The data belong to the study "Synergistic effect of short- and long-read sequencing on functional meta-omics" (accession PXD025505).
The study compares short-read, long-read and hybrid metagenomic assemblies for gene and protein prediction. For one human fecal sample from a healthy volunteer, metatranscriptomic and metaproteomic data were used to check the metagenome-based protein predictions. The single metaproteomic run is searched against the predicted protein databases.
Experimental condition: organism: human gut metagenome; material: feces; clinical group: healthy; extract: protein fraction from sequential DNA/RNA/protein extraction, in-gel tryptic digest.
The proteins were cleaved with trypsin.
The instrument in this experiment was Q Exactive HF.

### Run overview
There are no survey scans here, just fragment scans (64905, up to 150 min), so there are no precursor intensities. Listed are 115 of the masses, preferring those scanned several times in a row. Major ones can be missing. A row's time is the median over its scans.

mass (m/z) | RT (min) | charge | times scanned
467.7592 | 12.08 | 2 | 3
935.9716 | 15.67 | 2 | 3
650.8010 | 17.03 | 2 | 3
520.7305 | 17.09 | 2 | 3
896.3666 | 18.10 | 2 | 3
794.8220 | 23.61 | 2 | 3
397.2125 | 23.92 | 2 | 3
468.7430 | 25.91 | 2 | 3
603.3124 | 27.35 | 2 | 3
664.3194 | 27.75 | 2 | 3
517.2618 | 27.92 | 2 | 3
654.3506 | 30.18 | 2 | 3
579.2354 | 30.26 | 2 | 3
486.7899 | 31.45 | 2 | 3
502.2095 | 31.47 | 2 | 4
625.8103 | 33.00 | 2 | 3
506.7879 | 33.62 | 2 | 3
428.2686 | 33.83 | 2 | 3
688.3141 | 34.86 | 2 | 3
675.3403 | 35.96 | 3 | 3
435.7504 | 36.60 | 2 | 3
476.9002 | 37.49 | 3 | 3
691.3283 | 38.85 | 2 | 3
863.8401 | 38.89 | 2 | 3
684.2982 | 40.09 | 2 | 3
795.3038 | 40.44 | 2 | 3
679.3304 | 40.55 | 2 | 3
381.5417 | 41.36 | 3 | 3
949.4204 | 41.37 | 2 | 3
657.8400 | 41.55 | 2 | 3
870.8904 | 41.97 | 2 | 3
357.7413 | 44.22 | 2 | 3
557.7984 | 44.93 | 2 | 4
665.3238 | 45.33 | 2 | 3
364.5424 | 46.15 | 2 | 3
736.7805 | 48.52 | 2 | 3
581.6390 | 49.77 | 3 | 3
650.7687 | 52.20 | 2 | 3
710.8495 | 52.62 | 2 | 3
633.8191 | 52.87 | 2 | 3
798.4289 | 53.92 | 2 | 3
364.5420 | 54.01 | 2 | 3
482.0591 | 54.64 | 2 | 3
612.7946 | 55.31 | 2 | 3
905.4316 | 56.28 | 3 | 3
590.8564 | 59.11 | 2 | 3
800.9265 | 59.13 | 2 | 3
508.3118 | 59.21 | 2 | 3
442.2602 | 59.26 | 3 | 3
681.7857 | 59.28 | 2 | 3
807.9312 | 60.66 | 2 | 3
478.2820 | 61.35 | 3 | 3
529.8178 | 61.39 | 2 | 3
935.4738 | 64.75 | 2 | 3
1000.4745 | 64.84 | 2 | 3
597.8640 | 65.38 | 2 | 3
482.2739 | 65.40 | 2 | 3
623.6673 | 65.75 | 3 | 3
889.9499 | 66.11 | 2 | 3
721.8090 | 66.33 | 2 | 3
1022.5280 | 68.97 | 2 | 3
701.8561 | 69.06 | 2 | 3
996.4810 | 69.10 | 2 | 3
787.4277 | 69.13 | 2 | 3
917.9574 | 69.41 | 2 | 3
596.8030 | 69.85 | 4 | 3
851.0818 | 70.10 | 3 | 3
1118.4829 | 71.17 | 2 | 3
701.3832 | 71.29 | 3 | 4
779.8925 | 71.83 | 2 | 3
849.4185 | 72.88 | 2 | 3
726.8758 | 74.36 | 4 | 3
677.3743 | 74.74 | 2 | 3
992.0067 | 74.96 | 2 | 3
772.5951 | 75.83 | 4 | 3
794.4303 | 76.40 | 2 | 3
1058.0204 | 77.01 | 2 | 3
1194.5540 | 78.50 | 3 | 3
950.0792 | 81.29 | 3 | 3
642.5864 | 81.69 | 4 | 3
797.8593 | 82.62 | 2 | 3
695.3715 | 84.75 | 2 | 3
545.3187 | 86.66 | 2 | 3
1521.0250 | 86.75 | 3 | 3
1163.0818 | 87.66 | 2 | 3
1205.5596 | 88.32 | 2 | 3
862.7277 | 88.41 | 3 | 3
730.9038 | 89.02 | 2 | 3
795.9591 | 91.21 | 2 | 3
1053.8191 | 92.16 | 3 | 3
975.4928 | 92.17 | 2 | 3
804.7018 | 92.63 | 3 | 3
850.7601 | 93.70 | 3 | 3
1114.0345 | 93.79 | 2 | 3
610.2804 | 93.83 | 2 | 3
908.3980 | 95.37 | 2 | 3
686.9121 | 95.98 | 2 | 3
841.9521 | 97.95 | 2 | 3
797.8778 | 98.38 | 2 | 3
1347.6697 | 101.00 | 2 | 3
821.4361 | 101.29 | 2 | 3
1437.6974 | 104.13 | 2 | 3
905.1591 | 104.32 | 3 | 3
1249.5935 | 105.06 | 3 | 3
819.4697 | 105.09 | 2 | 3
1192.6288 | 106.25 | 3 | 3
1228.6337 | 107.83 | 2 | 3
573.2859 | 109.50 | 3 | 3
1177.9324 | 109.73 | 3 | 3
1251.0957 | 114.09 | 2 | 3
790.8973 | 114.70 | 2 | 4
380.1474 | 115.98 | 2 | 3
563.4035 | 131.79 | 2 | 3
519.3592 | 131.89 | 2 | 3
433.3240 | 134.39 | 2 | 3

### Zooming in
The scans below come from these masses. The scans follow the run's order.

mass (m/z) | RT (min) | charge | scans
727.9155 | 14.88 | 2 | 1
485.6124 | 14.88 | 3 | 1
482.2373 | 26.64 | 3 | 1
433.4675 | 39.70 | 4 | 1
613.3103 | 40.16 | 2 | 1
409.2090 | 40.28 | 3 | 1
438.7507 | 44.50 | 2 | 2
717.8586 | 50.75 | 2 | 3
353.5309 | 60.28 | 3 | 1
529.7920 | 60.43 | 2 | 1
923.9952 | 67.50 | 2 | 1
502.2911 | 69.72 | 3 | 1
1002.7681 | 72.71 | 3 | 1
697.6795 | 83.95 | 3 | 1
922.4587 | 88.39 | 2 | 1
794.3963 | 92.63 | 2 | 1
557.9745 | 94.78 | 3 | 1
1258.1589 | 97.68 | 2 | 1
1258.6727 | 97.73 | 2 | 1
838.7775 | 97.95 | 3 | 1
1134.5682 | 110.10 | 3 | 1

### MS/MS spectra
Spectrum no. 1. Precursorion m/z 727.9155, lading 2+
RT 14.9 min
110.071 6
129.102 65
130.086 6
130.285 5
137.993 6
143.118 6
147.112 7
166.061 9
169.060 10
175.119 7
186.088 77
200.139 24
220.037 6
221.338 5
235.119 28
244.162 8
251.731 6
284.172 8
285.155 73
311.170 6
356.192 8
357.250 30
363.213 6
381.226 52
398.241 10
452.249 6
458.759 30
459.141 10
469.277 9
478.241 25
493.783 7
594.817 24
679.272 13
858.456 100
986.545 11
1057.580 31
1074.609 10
Best candidate: GQVLAKPGSVHPHK
Probability correct: 99%
Marked peaks: 147.112 -> y1 | 284.172 -> y2 | 381.226 -> y3 | 858.456 -> y8 | 986.545 -> y9 | 493.783 -> y9++ | 1057.580 -> y10 | 186.088 -> b2 | 285.155 -> b3 | 398.241 -> b4 | 469.277 -> b5 | 1074.609 -> b11 | 129.102 -> y1-H2O | 130.086 -> y1-NH3 | 363.213 -> y3-H2O | 169.060 -> b2-NH3 | 452.249 -> b5-NH3 | 200.139 -> int AK | 235.119 -> int HP | 478.241 -> int PGSVH | 110.071 -> imm H

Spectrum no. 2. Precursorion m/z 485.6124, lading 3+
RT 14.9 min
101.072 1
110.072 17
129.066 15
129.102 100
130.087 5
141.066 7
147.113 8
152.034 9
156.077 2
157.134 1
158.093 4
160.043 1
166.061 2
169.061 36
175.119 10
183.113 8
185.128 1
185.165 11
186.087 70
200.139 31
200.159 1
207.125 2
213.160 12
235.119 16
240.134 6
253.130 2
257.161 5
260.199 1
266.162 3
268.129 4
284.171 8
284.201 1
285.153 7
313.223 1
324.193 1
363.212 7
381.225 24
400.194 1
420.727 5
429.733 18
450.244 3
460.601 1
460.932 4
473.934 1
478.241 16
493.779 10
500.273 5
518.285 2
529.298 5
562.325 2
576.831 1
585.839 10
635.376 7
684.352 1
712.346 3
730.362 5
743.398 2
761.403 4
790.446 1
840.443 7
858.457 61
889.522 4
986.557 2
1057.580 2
Same neutral mass as scan 1, in a different charge state and at about the same time. Recurring here: scan 1's b3, y1, y2, y3, y8, y9, y9++ and y10.
Best candidate: GQVLAKPGSVHPHK
Probability correct: 99%
Marked peaks: 147.113 -> y1 | 284.171 -> y2 | 381.225 -> y3 | 518.285 -> y4 | 761.403 -> y7 | 858.457 -> y8 | 429.733 -> y8++ | 986.557 -> y9 | 493.779 -> y9++ | 1057.580 -> y10 | 529.298 -> y10++ | 585.839 -> y11++ | 635.376 -> y12++ | 186.087 -> b2 | 285.153 -> b3 | 129.102 -> y1-H2O | 130.087 -> y1-NH3 | 266.162 -> y2-H2O | 363.212 -> y3-H2O | 500.273 -> y4-H2O | 743.398 -> y7-H2O | 840.443 -> y8-H2O | 420.727 -> y8-H2O++ | 576.831 -> y11-H2O++ | 169.061 -> b2-NH3 | 268.129 -> b3-NH3 | 158.093 -> a2 | 257.161 -> a3 | 157.134 -> int LA-CO | 185.128 -> int LA | 185.165 -> int VL-CO | 200.139 -> int AK | 207.125 -> int HP-CO | 213.160 -> int VL | 235.119 -> int HP | 313.223 -> int LAK | 478.241 -> int PGSVH | 101.072 -> imm Q | 110.072 -> imm H

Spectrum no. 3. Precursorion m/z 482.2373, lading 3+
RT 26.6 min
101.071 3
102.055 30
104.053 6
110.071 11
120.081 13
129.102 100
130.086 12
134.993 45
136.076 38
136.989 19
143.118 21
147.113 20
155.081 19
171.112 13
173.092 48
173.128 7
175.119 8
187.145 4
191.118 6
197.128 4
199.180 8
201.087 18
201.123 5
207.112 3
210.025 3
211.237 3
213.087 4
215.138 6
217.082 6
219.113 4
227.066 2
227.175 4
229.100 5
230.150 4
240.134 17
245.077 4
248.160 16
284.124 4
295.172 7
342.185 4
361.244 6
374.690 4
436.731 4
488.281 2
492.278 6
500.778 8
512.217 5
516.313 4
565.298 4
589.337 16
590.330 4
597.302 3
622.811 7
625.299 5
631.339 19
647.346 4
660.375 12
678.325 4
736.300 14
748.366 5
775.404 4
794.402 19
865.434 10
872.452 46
Best candidate: no confident match

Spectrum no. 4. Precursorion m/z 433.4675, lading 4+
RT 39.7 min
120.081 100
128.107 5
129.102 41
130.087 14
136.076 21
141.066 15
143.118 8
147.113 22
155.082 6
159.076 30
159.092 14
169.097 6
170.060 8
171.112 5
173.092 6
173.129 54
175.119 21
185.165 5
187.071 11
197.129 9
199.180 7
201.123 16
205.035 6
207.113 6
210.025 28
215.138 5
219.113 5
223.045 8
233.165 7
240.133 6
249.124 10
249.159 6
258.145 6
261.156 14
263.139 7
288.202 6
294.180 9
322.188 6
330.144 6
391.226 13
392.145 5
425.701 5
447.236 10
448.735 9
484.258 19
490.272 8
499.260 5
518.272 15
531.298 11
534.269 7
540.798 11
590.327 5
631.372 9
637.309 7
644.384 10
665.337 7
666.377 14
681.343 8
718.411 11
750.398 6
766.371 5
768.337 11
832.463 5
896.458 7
Best candidate: FEDASTIADHLNNKR
Probability correct: 99%
Marked peaks: 175.119 -> y1 | 531.298 -> y4 | 644.384 -> y5 | 391.226 -> y6++ | 261.156 -> y6+++ | 896.458 -> y7 | 448.735 -> y7++ | 484.258 -> y8++ | 540.798 -> y9++ | 447.236 -> y12+++ | 392.145 -> b3 | 249.124 -> a2 | 120.081 -> imm F

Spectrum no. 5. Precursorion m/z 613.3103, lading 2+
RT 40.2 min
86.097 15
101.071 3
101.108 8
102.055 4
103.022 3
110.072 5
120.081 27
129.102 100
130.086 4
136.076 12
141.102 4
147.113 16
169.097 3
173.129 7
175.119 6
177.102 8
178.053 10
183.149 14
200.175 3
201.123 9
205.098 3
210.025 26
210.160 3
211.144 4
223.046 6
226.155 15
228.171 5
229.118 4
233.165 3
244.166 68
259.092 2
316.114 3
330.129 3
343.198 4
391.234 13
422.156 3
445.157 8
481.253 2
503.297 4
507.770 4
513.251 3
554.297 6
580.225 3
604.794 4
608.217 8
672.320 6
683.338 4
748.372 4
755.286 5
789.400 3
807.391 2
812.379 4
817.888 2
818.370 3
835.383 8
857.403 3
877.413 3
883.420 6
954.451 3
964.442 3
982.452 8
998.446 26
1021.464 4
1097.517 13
Best candidate: KVDAEEYFPK
Probability correct: 99%
Marked peaks: 147.113 -> y1 | 244.166 -> y2 | 391.234 -> y3 | 554.297 -> y4 | 683.338 -> y5 | 812.379 -> y6 | 883.420 -> y7 | 998.446 -> y8 | 1097.517 -> y9 | 228.171 -> b2 | 343.198 -> b3 | 672.320 -> b6 | 835.383 -> b7 | 982.452 -> b8 | 129.102 -> y1-H2O | 130.086 -> y1-NH3 | 226.155 -> y2-H2O | 210.160 -> b2-H2O | 211.144 -> b2-NH3 | 964.442 -> b8-H2O | 101.108 -> a1 | 200.175 -> a2 | 807.391 -> a7 | 954.451 -> a8 | 604.794 -> precursor-NH3++ | 259.092 -> int EE | 316.114 -> int DAE | 330.129 -> int AEE | 422.156 -> int EEY | 445.157 -> int DAEE | 102.055 -> imm E | 120.081 -> imm F | 136.076 -> imm Y

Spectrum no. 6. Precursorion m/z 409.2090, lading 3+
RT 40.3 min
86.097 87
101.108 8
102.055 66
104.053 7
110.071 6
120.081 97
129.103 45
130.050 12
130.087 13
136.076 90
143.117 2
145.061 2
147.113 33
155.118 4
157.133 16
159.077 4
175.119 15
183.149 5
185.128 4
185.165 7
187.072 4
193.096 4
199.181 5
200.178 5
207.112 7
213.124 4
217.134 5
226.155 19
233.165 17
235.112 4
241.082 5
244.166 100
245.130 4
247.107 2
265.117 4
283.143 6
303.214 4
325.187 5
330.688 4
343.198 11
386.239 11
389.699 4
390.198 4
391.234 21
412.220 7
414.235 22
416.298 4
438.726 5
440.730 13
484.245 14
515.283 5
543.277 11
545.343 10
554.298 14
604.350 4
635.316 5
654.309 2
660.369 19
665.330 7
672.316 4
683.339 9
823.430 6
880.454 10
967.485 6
Same neutral mass as scan 5, at another charge and at about the same time. Shared peaks include scan 5's b3, b6, y1, y2, y3, y4 and y5.
Best candidate: KVDAEEYFPK
Probability correct: 99%
Marked peaks: 147.113 -> y1 | 244.166 -> y2 | 391.234 -> y3 | 554.298 -> y4 | 683.339 -> y5 | 343.198 -> b3 | 414.235 -> b4 | 543.277 -> b5 | 672.316 -> b6 | 129.103 -> y1-H2O | 130.087 -> y1-NH3 | 226.155 -> y2-H2O | 665.330 -> y5-H2O | 325.187 -> b3-H2O | 654.309 -> b6-H2O | 101.108 -> a1 | 200.178 -> a2 | 386.239 -> a4 | 515.283 -> a5 | 159.077 -> int DA-CO | 187.072 -> int DA | 217.134 -> int FP-CO | 245.130 -> int FP | 102.055 -> imm E | 120.081 -> imm F | 136.076 -> imm Y

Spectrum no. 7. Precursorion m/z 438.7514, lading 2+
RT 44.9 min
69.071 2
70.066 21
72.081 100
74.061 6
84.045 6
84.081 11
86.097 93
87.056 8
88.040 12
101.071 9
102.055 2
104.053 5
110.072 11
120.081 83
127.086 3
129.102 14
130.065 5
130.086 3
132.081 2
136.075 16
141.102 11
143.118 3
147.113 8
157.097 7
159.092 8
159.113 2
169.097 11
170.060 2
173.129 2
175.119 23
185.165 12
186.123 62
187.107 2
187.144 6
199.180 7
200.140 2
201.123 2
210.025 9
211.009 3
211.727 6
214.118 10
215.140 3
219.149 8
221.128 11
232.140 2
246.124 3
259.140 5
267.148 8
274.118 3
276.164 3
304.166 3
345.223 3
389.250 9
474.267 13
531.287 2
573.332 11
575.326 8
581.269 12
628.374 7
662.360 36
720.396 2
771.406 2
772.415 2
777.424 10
Best candidate: VGFVVAER
Probability correct: 99%
Marked peaks: 175.119 -> y1 | 474.267 -> y4 | 720.396 -> y6 | 777.424 -> y7 | 157.097 -> b2 | 304.166 -> b3 | 573.332 -> b6 | 129.102 -> a2 | 72.081 -> imm V | 84.045 -> imm E-H2O | 102.055 -> imm E | 120.081 -> imm F

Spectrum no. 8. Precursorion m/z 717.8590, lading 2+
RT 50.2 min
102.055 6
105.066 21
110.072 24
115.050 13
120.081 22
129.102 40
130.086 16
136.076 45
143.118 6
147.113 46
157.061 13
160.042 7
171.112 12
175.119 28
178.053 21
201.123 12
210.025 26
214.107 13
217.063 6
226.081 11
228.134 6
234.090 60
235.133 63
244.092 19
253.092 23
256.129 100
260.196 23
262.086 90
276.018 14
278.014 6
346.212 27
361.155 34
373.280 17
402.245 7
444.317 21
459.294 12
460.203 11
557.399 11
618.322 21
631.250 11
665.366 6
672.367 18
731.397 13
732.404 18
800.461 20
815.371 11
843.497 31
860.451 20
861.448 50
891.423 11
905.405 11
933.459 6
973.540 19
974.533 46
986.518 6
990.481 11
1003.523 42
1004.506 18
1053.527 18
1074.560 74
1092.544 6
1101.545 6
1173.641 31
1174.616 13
Best candidate: SC(+71.04)VAC(+57.02)GNDIALIK
Probability correct: 75%
Marked peaks: 147.113 -> y1 | 260.196 -> y2 | 373.280 -> y3 | 444.317 -> y4 | 557.399 -> y5 | 843.497 -> y8 | 1003.523 -> y9 | 1074.560 -> y10 | 1173.641 -> y11 | 262.086 -> b2 | 361.155 -> b3 | 129.102 -> y1-H2O | 130.086 -> y1-NH3 | 234.090 -> a2

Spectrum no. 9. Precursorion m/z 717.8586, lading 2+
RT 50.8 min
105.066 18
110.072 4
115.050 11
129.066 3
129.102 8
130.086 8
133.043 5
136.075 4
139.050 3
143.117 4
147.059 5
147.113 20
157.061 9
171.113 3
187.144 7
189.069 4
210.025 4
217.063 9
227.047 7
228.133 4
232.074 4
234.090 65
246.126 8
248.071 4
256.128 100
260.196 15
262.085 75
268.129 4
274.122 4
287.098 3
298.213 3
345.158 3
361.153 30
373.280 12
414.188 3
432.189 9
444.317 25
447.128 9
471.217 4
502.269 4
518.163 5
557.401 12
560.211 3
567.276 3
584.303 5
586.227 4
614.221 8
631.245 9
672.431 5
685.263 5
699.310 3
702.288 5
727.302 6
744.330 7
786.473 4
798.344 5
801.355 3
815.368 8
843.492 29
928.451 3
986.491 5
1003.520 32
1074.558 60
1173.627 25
Best candidate: SC(+71.04)VAC(+57.02)GNDIALIK
Probability correct: 75%
Marked peaks: 147.113 -> y1 | 260.196 -> y2 | 373.280 -> y3 | 444.317 -> y4 | 557.401 -> y5 | 672.431 -> y6 | 786.473 -> y7 | 843.492 -> y8 | 1003.520 -> y9 | 502.269 -> y9++ | 1074.558 -> y10 | 1173.627 -> y11 | 262.085 -> b2 | 361.153 -> b3 | 432.189 -> b4 | 129.102 -> y1-H2O | 130.086 -> y1-NH3 | 986.491 -> y9-NH3 | 234.090 -> a2 | 143.117 -> int VA-CO | 171.113 -> int VA | 232.074 -> int AC(+57.02) | 246.126 -> int C(+71.04)V-CO | 274.122 -> int C(+71.04)V | 287.098 -> int GND | 298.213 -> int IAL | 345.158 -> int C(+71.04)VA | 447.128 -> int C(+57.02)GND | 133.043 -> imm C(cam)

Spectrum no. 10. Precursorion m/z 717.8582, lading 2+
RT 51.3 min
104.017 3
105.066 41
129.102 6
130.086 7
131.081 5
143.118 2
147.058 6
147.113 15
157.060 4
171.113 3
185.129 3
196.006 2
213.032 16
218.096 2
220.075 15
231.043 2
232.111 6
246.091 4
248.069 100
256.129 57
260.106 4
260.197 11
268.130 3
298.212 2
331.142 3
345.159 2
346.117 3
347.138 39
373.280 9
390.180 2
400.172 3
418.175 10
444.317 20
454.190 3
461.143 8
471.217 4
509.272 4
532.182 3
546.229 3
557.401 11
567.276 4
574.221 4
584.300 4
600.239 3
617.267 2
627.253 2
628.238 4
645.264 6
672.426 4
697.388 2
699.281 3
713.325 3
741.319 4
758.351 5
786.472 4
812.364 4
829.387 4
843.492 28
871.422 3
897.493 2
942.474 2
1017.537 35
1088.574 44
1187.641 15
Best candidate: SC(+57.02)VAC(+71.04)GNDIALIK
Probability correct: 90%
Marked peaks: 147.113 -> y1 | 260.197 -> y2 | 373.280 -> y3 | 444.317 -> y4 | 557.401 -> y5 | 672.426 -> y6 | 786.472 -> y7 | 843.492 -> y8 | 1017.537 -> y9 | 509.272 -> y9++ | 1088.574 -> y10 | 1187.641 -> y11 | 248.069 -> b2 | 347.138 -> b3 | 418.175 -> b4 | 129.102 -> y1-H2O | 130.086 -> y1-NH3 | 220.075 -> a2 | 390.180 -> a4 | 143.118 -> int VA-CO | 171.113 -> int VA | 185.129 -> int IA | 218.096 -> int AC(+71.04)-CO | 232.111 -> int C(+57.02)V-CO | 246.091 -> int AC(+71.04) | 260.106 -> int C(+57.02)V | 298.212 -> int IAL | 331.142 -> int C(+57.02)VA | 345.159 -> int VAC(+71.04) | 346.117 -> int C(+71.04)GN | 461.143 -> int C(+71.04)GND

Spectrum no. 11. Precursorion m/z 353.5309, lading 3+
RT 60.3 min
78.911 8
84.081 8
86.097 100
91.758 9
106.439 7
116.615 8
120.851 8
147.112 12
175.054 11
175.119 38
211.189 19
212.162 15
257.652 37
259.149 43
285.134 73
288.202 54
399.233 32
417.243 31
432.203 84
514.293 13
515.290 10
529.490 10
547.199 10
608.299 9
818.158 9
Best candidate: FHFLPELR
Probability correct: 99%
Marked peaks: 175.119 -> y1 | 288.202 -> y2 | 417.243 -> y3 | 514.293 -> y4 | 257.652 -> y4++ | 285.134 -> b2 | 432.203 -> b3 | 399.233 -> y3-H2O | 86.097 -> imm L/I

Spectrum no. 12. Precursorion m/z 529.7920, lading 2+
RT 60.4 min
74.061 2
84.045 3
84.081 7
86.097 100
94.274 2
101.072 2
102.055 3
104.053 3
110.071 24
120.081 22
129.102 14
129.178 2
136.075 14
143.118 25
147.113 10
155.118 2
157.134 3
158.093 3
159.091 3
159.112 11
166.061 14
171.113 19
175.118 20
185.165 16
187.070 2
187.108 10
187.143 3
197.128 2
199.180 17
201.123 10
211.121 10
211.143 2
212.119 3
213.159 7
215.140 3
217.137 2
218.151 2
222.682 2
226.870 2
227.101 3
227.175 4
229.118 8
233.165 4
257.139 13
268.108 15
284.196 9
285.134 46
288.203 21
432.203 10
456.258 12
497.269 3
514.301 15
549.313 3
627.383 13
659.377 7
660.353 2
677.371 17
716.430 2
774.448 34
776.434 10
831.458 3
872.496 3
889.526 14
The same neutral mass as scan 11, in a different charge state and at about the same time. Shared peaks include that scan's b2, b3, y1, y2 and y4.
Best candidate: FHFLPELR
Probability correct: 99%
Marked peaks: 175.118 -> y1 | 288.203 -> y2 | 514.301 -> y4 | 627.383 -> y5 | 774.448 -> y6 | 456.258 -> y7++ | 285.134 -> b2 | 432.203 -> b3 | 158.093 -> y1-NH3 | 497.269 -> y4-NH3 | 257.139 -> a2 | 211.143 -> int LP | 227.101 -> int PE | 84.045 -> imm E-H2O | 86.097 -> imm L/I | 102.055 -> imm E | 110.071 -> imm H | 120.081 -> imm F

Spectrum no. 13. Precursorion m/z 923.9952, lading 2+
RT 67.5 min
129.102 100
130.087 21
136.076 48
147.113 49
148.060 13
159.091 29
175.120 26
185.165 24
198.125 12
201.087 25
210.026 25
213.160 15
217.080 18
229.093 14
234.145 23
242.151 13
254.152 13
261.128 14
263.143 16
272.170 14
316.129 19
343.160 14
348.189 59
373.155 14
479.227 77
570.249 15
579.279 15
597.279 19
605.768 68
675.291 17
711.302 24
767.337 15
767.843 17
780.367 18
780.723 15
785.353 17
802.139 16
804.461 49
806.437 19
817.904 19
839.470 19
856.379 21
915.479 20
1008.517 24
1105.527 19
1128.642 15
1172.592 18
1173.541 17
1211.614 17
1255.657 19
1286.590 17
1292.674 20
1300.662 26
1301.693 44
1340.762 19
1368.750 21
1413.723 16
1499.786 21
Best candidate: VLNDIQRPFTAIMGGSK
Probability correct: 99%
Marked peaks: 147.113 -> y1 | 234.145 -> y2 | 348.189 -> y4 | 479.227 -> y5 | 1008.517 -> y10 | 1292.674 -> y12 | 817.904 -> y15++ | 213.160 -> b2 | 839.470 -> b7 | 1255.657 -> b11 | 1368.750 -> b12 | 1499.786 -> b13 | 129.102 -> y1-H2O | 130.087 -> y1-NH3 | 185.165 -> a2 | 1340.762 -> a12 | 915.479 -> precursor-NH3++ | 343.160 -> int LND

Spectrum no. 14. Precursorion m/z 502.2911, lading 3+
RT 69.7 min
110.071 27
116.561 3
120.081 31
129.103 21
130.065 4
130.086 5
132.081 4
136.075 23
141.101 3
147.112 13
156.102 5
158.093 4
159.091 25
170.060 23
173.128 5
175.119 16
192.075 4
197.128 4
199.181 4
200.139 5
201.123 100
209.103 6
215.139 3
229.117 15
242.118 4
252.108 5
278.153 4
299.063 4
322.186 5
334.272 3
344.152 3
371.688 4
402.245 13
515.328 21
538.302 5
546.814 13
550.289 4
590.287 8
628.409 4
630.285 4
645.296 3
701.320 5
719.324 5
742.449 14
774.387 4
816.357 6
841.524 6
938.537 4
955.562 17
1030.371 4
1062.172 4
Best candidate: DILAHNVNILNIR
Probability correct: 99%
Marked peaks: 175.119 -> y1 | 402.245 -> y3 | 515.328 -> y4 | 628.409 -> y5 | 742.449 -> y6 | 841.524 -> y7 | 955.562 -> y8 | 546.814 -> y9++ | 229.117 -> b2 | 550.289 -> b5 | 158.093 -> y1-NH3 | 938.537 -> y8-NH3 | 538.302 -> y9-NH3++ | 201.123 -> a2 | 209.103 -> int AH | 252.108 -> int HN | 322.186 -> int LAH | 110.071 -> imm H

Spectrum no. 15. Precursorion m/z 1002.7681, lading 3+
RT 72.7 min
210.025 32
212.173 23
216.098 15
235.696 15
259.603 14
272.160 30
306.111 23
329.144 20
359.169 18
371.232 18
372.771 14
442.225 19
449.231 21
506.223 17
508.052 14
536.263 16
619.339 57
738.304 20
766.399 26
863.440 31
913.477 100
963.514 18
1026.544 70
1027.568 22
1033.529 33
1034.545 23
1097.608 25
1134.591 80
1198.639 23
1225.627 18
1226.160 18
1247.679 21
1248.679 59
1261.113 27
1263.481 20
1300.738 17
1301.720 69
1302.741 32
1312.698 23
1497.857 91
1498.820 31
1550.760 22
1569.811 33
Best candidate: GMASMHC(+57.02)SANTDMNGENTAIFFGLSGTGK
Probability correct: 90%
Marked peaks: 449.231 -> y5 | 619.339 -> y7 | 766.399 -> y8 | 913.477 -> y9 | 1026.544 -> y10 | 1097.608 -> y11 | 1198.639 -> y12 | 1312.698 -> y13 | 216.098 -> int GTG

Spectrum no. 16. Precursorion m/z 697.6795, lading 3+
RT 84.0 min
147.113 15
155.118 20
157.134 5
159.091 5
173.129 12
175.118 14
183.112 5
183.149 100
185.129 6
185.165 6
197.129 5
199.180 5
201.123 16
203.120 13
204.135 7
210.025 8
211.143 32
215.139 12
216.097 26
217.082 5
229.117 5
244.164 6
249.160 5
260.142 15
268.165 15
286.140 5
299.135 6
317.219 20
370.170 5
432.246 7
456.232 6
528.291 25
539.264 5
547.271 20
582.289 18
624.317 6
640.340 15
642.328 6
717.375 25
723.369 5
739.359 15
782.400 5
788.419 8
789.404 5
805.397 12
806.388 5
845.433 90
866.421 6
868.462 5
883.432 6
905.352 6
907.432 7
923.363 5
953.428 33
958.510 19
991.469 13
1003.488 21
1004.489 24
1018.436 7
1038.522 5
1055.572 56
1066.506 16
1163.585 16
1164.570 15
Best candidate: SQTAFSEDGLPIGAGLDDLGK
Probability correct: 99%
Marked peaks: 147.113 -> y1 | 204.135 -> y2 | 317.219 -> y3 | 432.246 -> y4 | 547.271 -> y5 | 717.375 -> y7 | 788.419 -> y8 | 845.433 -> y9 | 958.510 -> y10 | 1055.572 -> y11 | 528.291 -> y11++ | 216.097 -> b2 | 923.363 -> b9 | 299.135 -> b3-H2O | 370.170 -> b4-H2O | 905.352 -> b9-H2O | 1018.436 -> b10-H2O | 268.165 -> int GLP | 286.140 -> int DGL

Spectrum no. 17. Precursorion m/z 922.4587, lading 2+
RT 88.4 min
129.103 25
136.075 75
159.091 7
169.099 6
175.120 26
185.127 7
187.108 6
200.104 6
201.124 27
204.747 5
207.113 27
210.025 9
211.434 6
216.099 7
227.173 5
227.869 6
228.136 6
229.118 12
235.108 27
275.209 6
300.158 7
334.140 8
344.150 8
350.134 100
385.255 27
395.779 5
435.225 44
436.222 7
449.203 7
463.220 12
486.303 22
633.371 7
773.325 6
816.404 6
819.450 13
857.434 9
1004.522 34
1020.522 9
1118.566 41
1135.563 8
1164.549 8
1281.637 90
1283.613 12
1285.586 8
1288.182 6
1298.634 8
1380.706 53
Best candidate: YADIVYNGQWFTPLR selected as M+1
Probability correct: 99%
Marked peaks: 175.120 -> y1 | 385.255 -> y3 | 486.303 -> y4 | 633.371 -> y5 | 819.450 -> y6 | 1004.522 -> y8 | 1118.566 -> y9 | 1281.637 -> y10 | 1380.706 -> y11 | 235.108 -> b2 | 350.134 -> b3 | 463.220 -> b4 | 207.113 -> a2 | 435.225 -> a4 | 201.124 -> int DI-CO | 229.118 -> int DI | 300.158 -> int ADI | 136.075 -> imm Y | 159.091 -> imm W

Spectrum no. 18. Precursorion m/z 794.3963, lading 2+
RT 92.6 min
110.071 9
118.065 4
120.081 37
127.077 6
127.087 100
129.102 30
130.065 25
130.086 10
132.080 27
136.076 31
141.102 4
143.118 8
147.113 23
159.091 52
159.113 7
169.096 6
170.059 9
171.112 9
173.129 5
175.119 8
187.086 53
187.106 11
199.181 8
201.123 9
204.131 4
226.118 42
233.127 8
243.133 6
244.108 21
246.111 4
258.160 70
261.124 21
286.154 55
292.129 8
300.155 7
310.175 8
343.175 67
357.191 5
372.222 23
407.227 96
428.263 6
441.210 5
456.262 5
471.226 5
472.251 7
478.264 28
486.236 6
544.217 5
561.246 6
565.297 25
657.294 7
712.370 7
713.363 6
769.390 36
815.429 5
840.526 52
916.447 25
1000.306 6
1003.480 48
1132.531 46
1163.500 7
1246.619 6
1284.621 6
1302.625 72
Best candidate: VWGLESFGFSAPYK
Probability correct: 99%
Marked peaks: 147.113 -> y1 | 310.175 -> y2 | 407.227 -> y3 | 478.264 -> y4 | 565.297 -> y5 | 712.370 -> y6 | 769.390 -> y7 | 916.447 -> y8 | 1003.480 -> y9 | 1132.531 -> y10 | 1302.625 -> y12 | 286.154 -> b2 | 343.175 -> b3 | 456.262 -> b4 | 129.102 -> y1-H2O | 130.086 -> y1-NH3 | 1284.621 -> y12-H2O | 258.160 -> a2 | 428.263 -> a4 | 141.102 -> int AP-CO | 143.118 -> int GL-CO | 169.096 -> int AP | 171.112 -> int GL | 233.127 -> int PY-CO | 243.133 -> int LE | 244.108 -> int WG | 261.124 -> int PY | 292.129 -> int SFG | 300.155 -> int GLE | 357.191 -> int WGL | 486.236 -> int WGLE | 120.081 -> imm F | 136.076 -> imm Y | 159.091 -> imm W

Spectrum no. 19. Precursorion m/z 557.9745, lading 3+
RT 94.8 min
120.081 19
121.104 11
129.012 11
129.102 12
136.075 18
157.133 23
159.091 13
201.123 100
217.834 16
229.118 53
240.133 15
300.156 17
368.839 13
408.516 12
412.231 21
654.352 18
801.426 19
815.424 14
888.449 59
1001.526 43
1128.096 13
Best candidate: VEALGSILSFLEHQK selected as M+1
Probability correct: 99%
Marked peaks: 412.231 -> y3 | 654.352 -> y5 | 801.426 -> y6 | 888.449 -> y7 | 1001.526 -> y8 | 229.118 -> b2 | 300.156 -> b3 | 129.102 -> y1-H2O | 201.123 -> a2 | 120.081 -> imm F

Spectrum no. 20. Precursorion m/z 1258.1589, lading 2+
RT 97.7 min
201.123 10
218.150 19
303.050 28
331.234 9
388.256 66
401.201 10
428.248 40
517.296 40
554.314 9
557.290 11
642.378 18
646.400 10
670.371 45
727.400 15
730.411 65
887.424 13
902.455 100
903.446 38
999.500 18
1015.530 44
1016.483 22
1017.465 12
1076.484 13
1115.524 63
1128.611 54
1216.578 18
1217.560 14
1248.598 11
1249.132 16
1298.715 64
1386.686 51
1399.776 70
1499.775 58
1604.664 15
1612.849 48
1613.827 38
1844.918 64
Best candidate: KLADELGC(+57.02)EVTGLLLGDNVEGIAK selected as M+1
Probability correct: 99%
Marked peaks: 218.150 -> y2 | 331.234 -> y3 | 388.256 -> y4 | 517.296 -> y5 | 730.411 -> y7 | 902.455 -> y9 | 1015.530 -> y10 | 1128.611 -> y11 | 1298.715 -> y13 | 1399.776 -> y14 | 1844.918 -> y18 | 428.248 -> b4 | 557.290 -> b5 | 670.371 -> b6 | 727.400 -> b7 | 887.424 -> b8 | 1016.483 -> b9 | 1115.524 -> b10 | 1216.578 -> b11 | 1386.686 -> b13 | 1499.775 -> b14 | 1612.849 -> b15 | 999.500 -> b19++ | 201.123 -> y2-NH3 | 642.378 -> a6 | 1249.132 -> precursor-NH3++

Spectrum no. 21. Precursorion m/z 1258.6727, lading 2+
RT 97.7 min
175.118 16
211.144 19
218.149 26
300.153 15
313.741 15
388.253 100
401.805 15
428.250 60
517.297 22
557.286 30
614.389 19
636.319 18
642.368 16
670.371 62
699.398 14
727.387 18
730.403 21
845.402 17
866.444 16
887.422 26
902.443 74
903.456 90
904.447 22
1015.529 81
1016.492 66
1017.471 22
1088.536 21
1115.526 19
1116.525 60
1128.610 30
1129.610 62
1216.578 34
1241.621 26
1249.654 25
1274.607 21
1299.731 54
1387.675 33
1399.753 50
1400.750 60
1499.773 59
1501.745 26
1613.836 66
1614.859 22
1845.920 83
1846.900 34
Best candidate: KLADELGC(+57.02)EVTGLLLGDNVEGIAK selected as M+2
Probability correct: 99%
Marked peaks: 218.149 -> y2 | 388.253 -> y4 | 517.297 -> y5 | 730.403 -> y7 | 902.443 -> y9 | 1015.529 -> y10 | 1128.610 -> y11 | 1399.753 -> y14 | 428.250 -> b4 | 557.286 -> b5 | 670.371 -> b6 | 727.387 -> b7 | 887.422 -> b8 | 1115.526 -> b10 | 1216.578 -> b11 | 1499.773 -> b14 | 699.398 -> a7 | 300.153 -> int LAD | 1116.525 -> b10 13C | 1129.610 -> y11 13C | 1400.750 -> y14 13C

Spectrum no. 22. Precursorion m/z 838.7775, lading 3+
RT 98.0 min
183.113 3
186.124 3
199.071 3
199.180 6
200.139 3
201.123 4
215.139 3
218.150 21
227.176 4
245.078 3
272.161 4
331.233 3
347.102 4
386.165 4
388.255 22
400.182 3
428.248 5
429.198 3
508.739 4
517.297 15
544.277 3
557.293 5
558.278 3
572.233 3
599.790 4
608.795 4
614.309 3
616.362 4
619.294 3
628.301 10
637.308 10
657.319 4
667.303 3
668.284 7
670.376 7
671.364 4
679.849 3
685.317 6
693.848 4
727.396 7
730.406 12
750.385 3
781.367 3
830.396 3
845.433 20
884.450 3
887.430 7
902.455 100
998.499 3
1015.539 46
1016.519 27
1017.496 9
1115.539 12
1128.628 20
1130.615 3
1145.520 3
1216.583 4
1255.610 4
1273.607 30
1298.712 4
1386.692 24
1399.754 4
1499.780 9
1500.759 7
Best candidate: KLADELGC(+57.02)EVTGLLLGDNVEGIAK
Probability correct: 99%
Marked peaks: 218.150 -> y2 | 331.233 -> y3 | 388.255 -> y4 | 517.297 -> y5 | 616.362 -> y6 | 730.406 -> y7 | 845.433 -> y8 | 902.455 -> y9 | 1015.539 -> y10 | 1128.628 -> y11 | 428.248 -> b4 | 557.293 -> b5 | 670.376 -> b6 | 727.396 -> b7 | 887.430 -> b8 | 508.739 -> b9++ | 1115.539 -> b10 | 558.278 -> b10++ | 1216.583 -> b11 | 608.795 -> b11++ | 1273.607 -> b12 | 637.308 -> b12++ | 1386.692 -> b13 | 693.848 -> b13++ | 1499.780 -> b14 | 750.385 -> b14++ | 200.139 -> y2-H2O | 201.123 -> y2-NH3 | 884.450 -> y9-H2O | 599.790 -> b11-H2O++ | 1255.610 -> b12-H2O | 628.301 -> b12-H2O++ | 199.180 -> int LL-CO | 227.176 -> int LL | 245.078 -> int DE | 272.161 -> int TGL | 347.102 -> int GC(+57.02)E | 386.165 -> int GDNV | 400.182 -> int LGDN | 429.198 -> int LADE

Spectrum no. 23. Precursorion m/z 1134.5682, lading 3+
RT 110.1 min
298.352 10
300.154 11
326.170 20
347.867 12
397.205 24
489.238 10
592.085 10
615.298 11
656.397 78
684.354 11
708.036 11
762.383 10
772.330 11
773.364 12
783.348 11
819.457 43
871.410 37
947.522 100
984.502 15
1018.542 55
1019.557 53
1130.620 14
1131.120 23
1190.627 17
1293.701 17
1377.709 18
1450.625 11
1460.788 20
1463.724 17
Best candidate: AEISDVANAIYDGTSAIMLSGETAAGAYPVEALK selected as M+3
Probability correct: 90%
Marked peaks: 656.397 -> y6 | 819.457 -> y7 | 947.522 -> y9 | 1018.542 -> y10 | 1190.627 -> y12 | 1463.724 -> y15 | 615.298 -> b6 | 871.410 -> b9 | 984.502 -> b10 | 783.348 -> b8-NH3 | 300.154 -> int VEA | 326.170 -> int PVE | 397.205 -> int PVEA

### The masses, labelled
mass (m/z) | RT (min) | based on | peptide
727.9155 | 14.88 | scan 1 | GQVLAKPGSVHPHK
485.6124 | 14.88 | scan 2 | GQVLAKPGSVHPHK
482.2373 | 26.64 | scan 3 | no label
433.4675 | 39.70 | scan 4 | FEDASTIADHLNNKR
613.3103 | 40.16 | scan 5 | KVDAEEYFPK
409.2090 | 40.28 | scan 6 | KVDAEEYFPK
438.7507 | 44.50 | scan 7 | VGFVVAER
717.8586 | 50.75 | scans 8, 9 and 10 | SC(+57.02)VAC(+71.04)GNDIALIK
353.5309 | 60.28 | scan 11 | FHFLPELR
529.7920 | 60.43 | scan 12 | FHFLPELR
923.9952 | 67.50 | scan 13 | VLNDIQRPFTAIMGGSK
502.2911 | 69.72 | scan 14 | DILAHNVNILNIR
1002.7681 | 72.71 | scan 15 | GMASMHC(+57.02)SANTDMNGENTAIFFGLSGTGK
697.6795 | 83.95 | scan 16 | SQTAFSEDGLPIGAGLDDLGK
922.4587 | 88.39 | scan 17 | YADIVYNGQWFTPLR selected as M+1
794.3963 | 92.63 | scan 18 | VWGLESFGFSAPYK
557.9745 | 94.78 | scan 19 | VEALGSILSFLEHQK selected as M+1
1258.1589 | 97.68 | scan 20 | KLADELGC(+57.02)EVTGLLLGDNVEGIAK selected as M+1
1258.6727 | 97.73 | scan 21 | KLADELGC(+57.02)EVTGLLLGDNVEGIAK selected as M+2
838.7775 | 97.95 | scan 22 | KLADELGC(+57.02)EVTGLLLGDNVEGIAK
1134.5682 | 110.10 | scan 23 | AEISDVANAIYDGTSAIMLSGETAAGAYPVEALK selected as M+3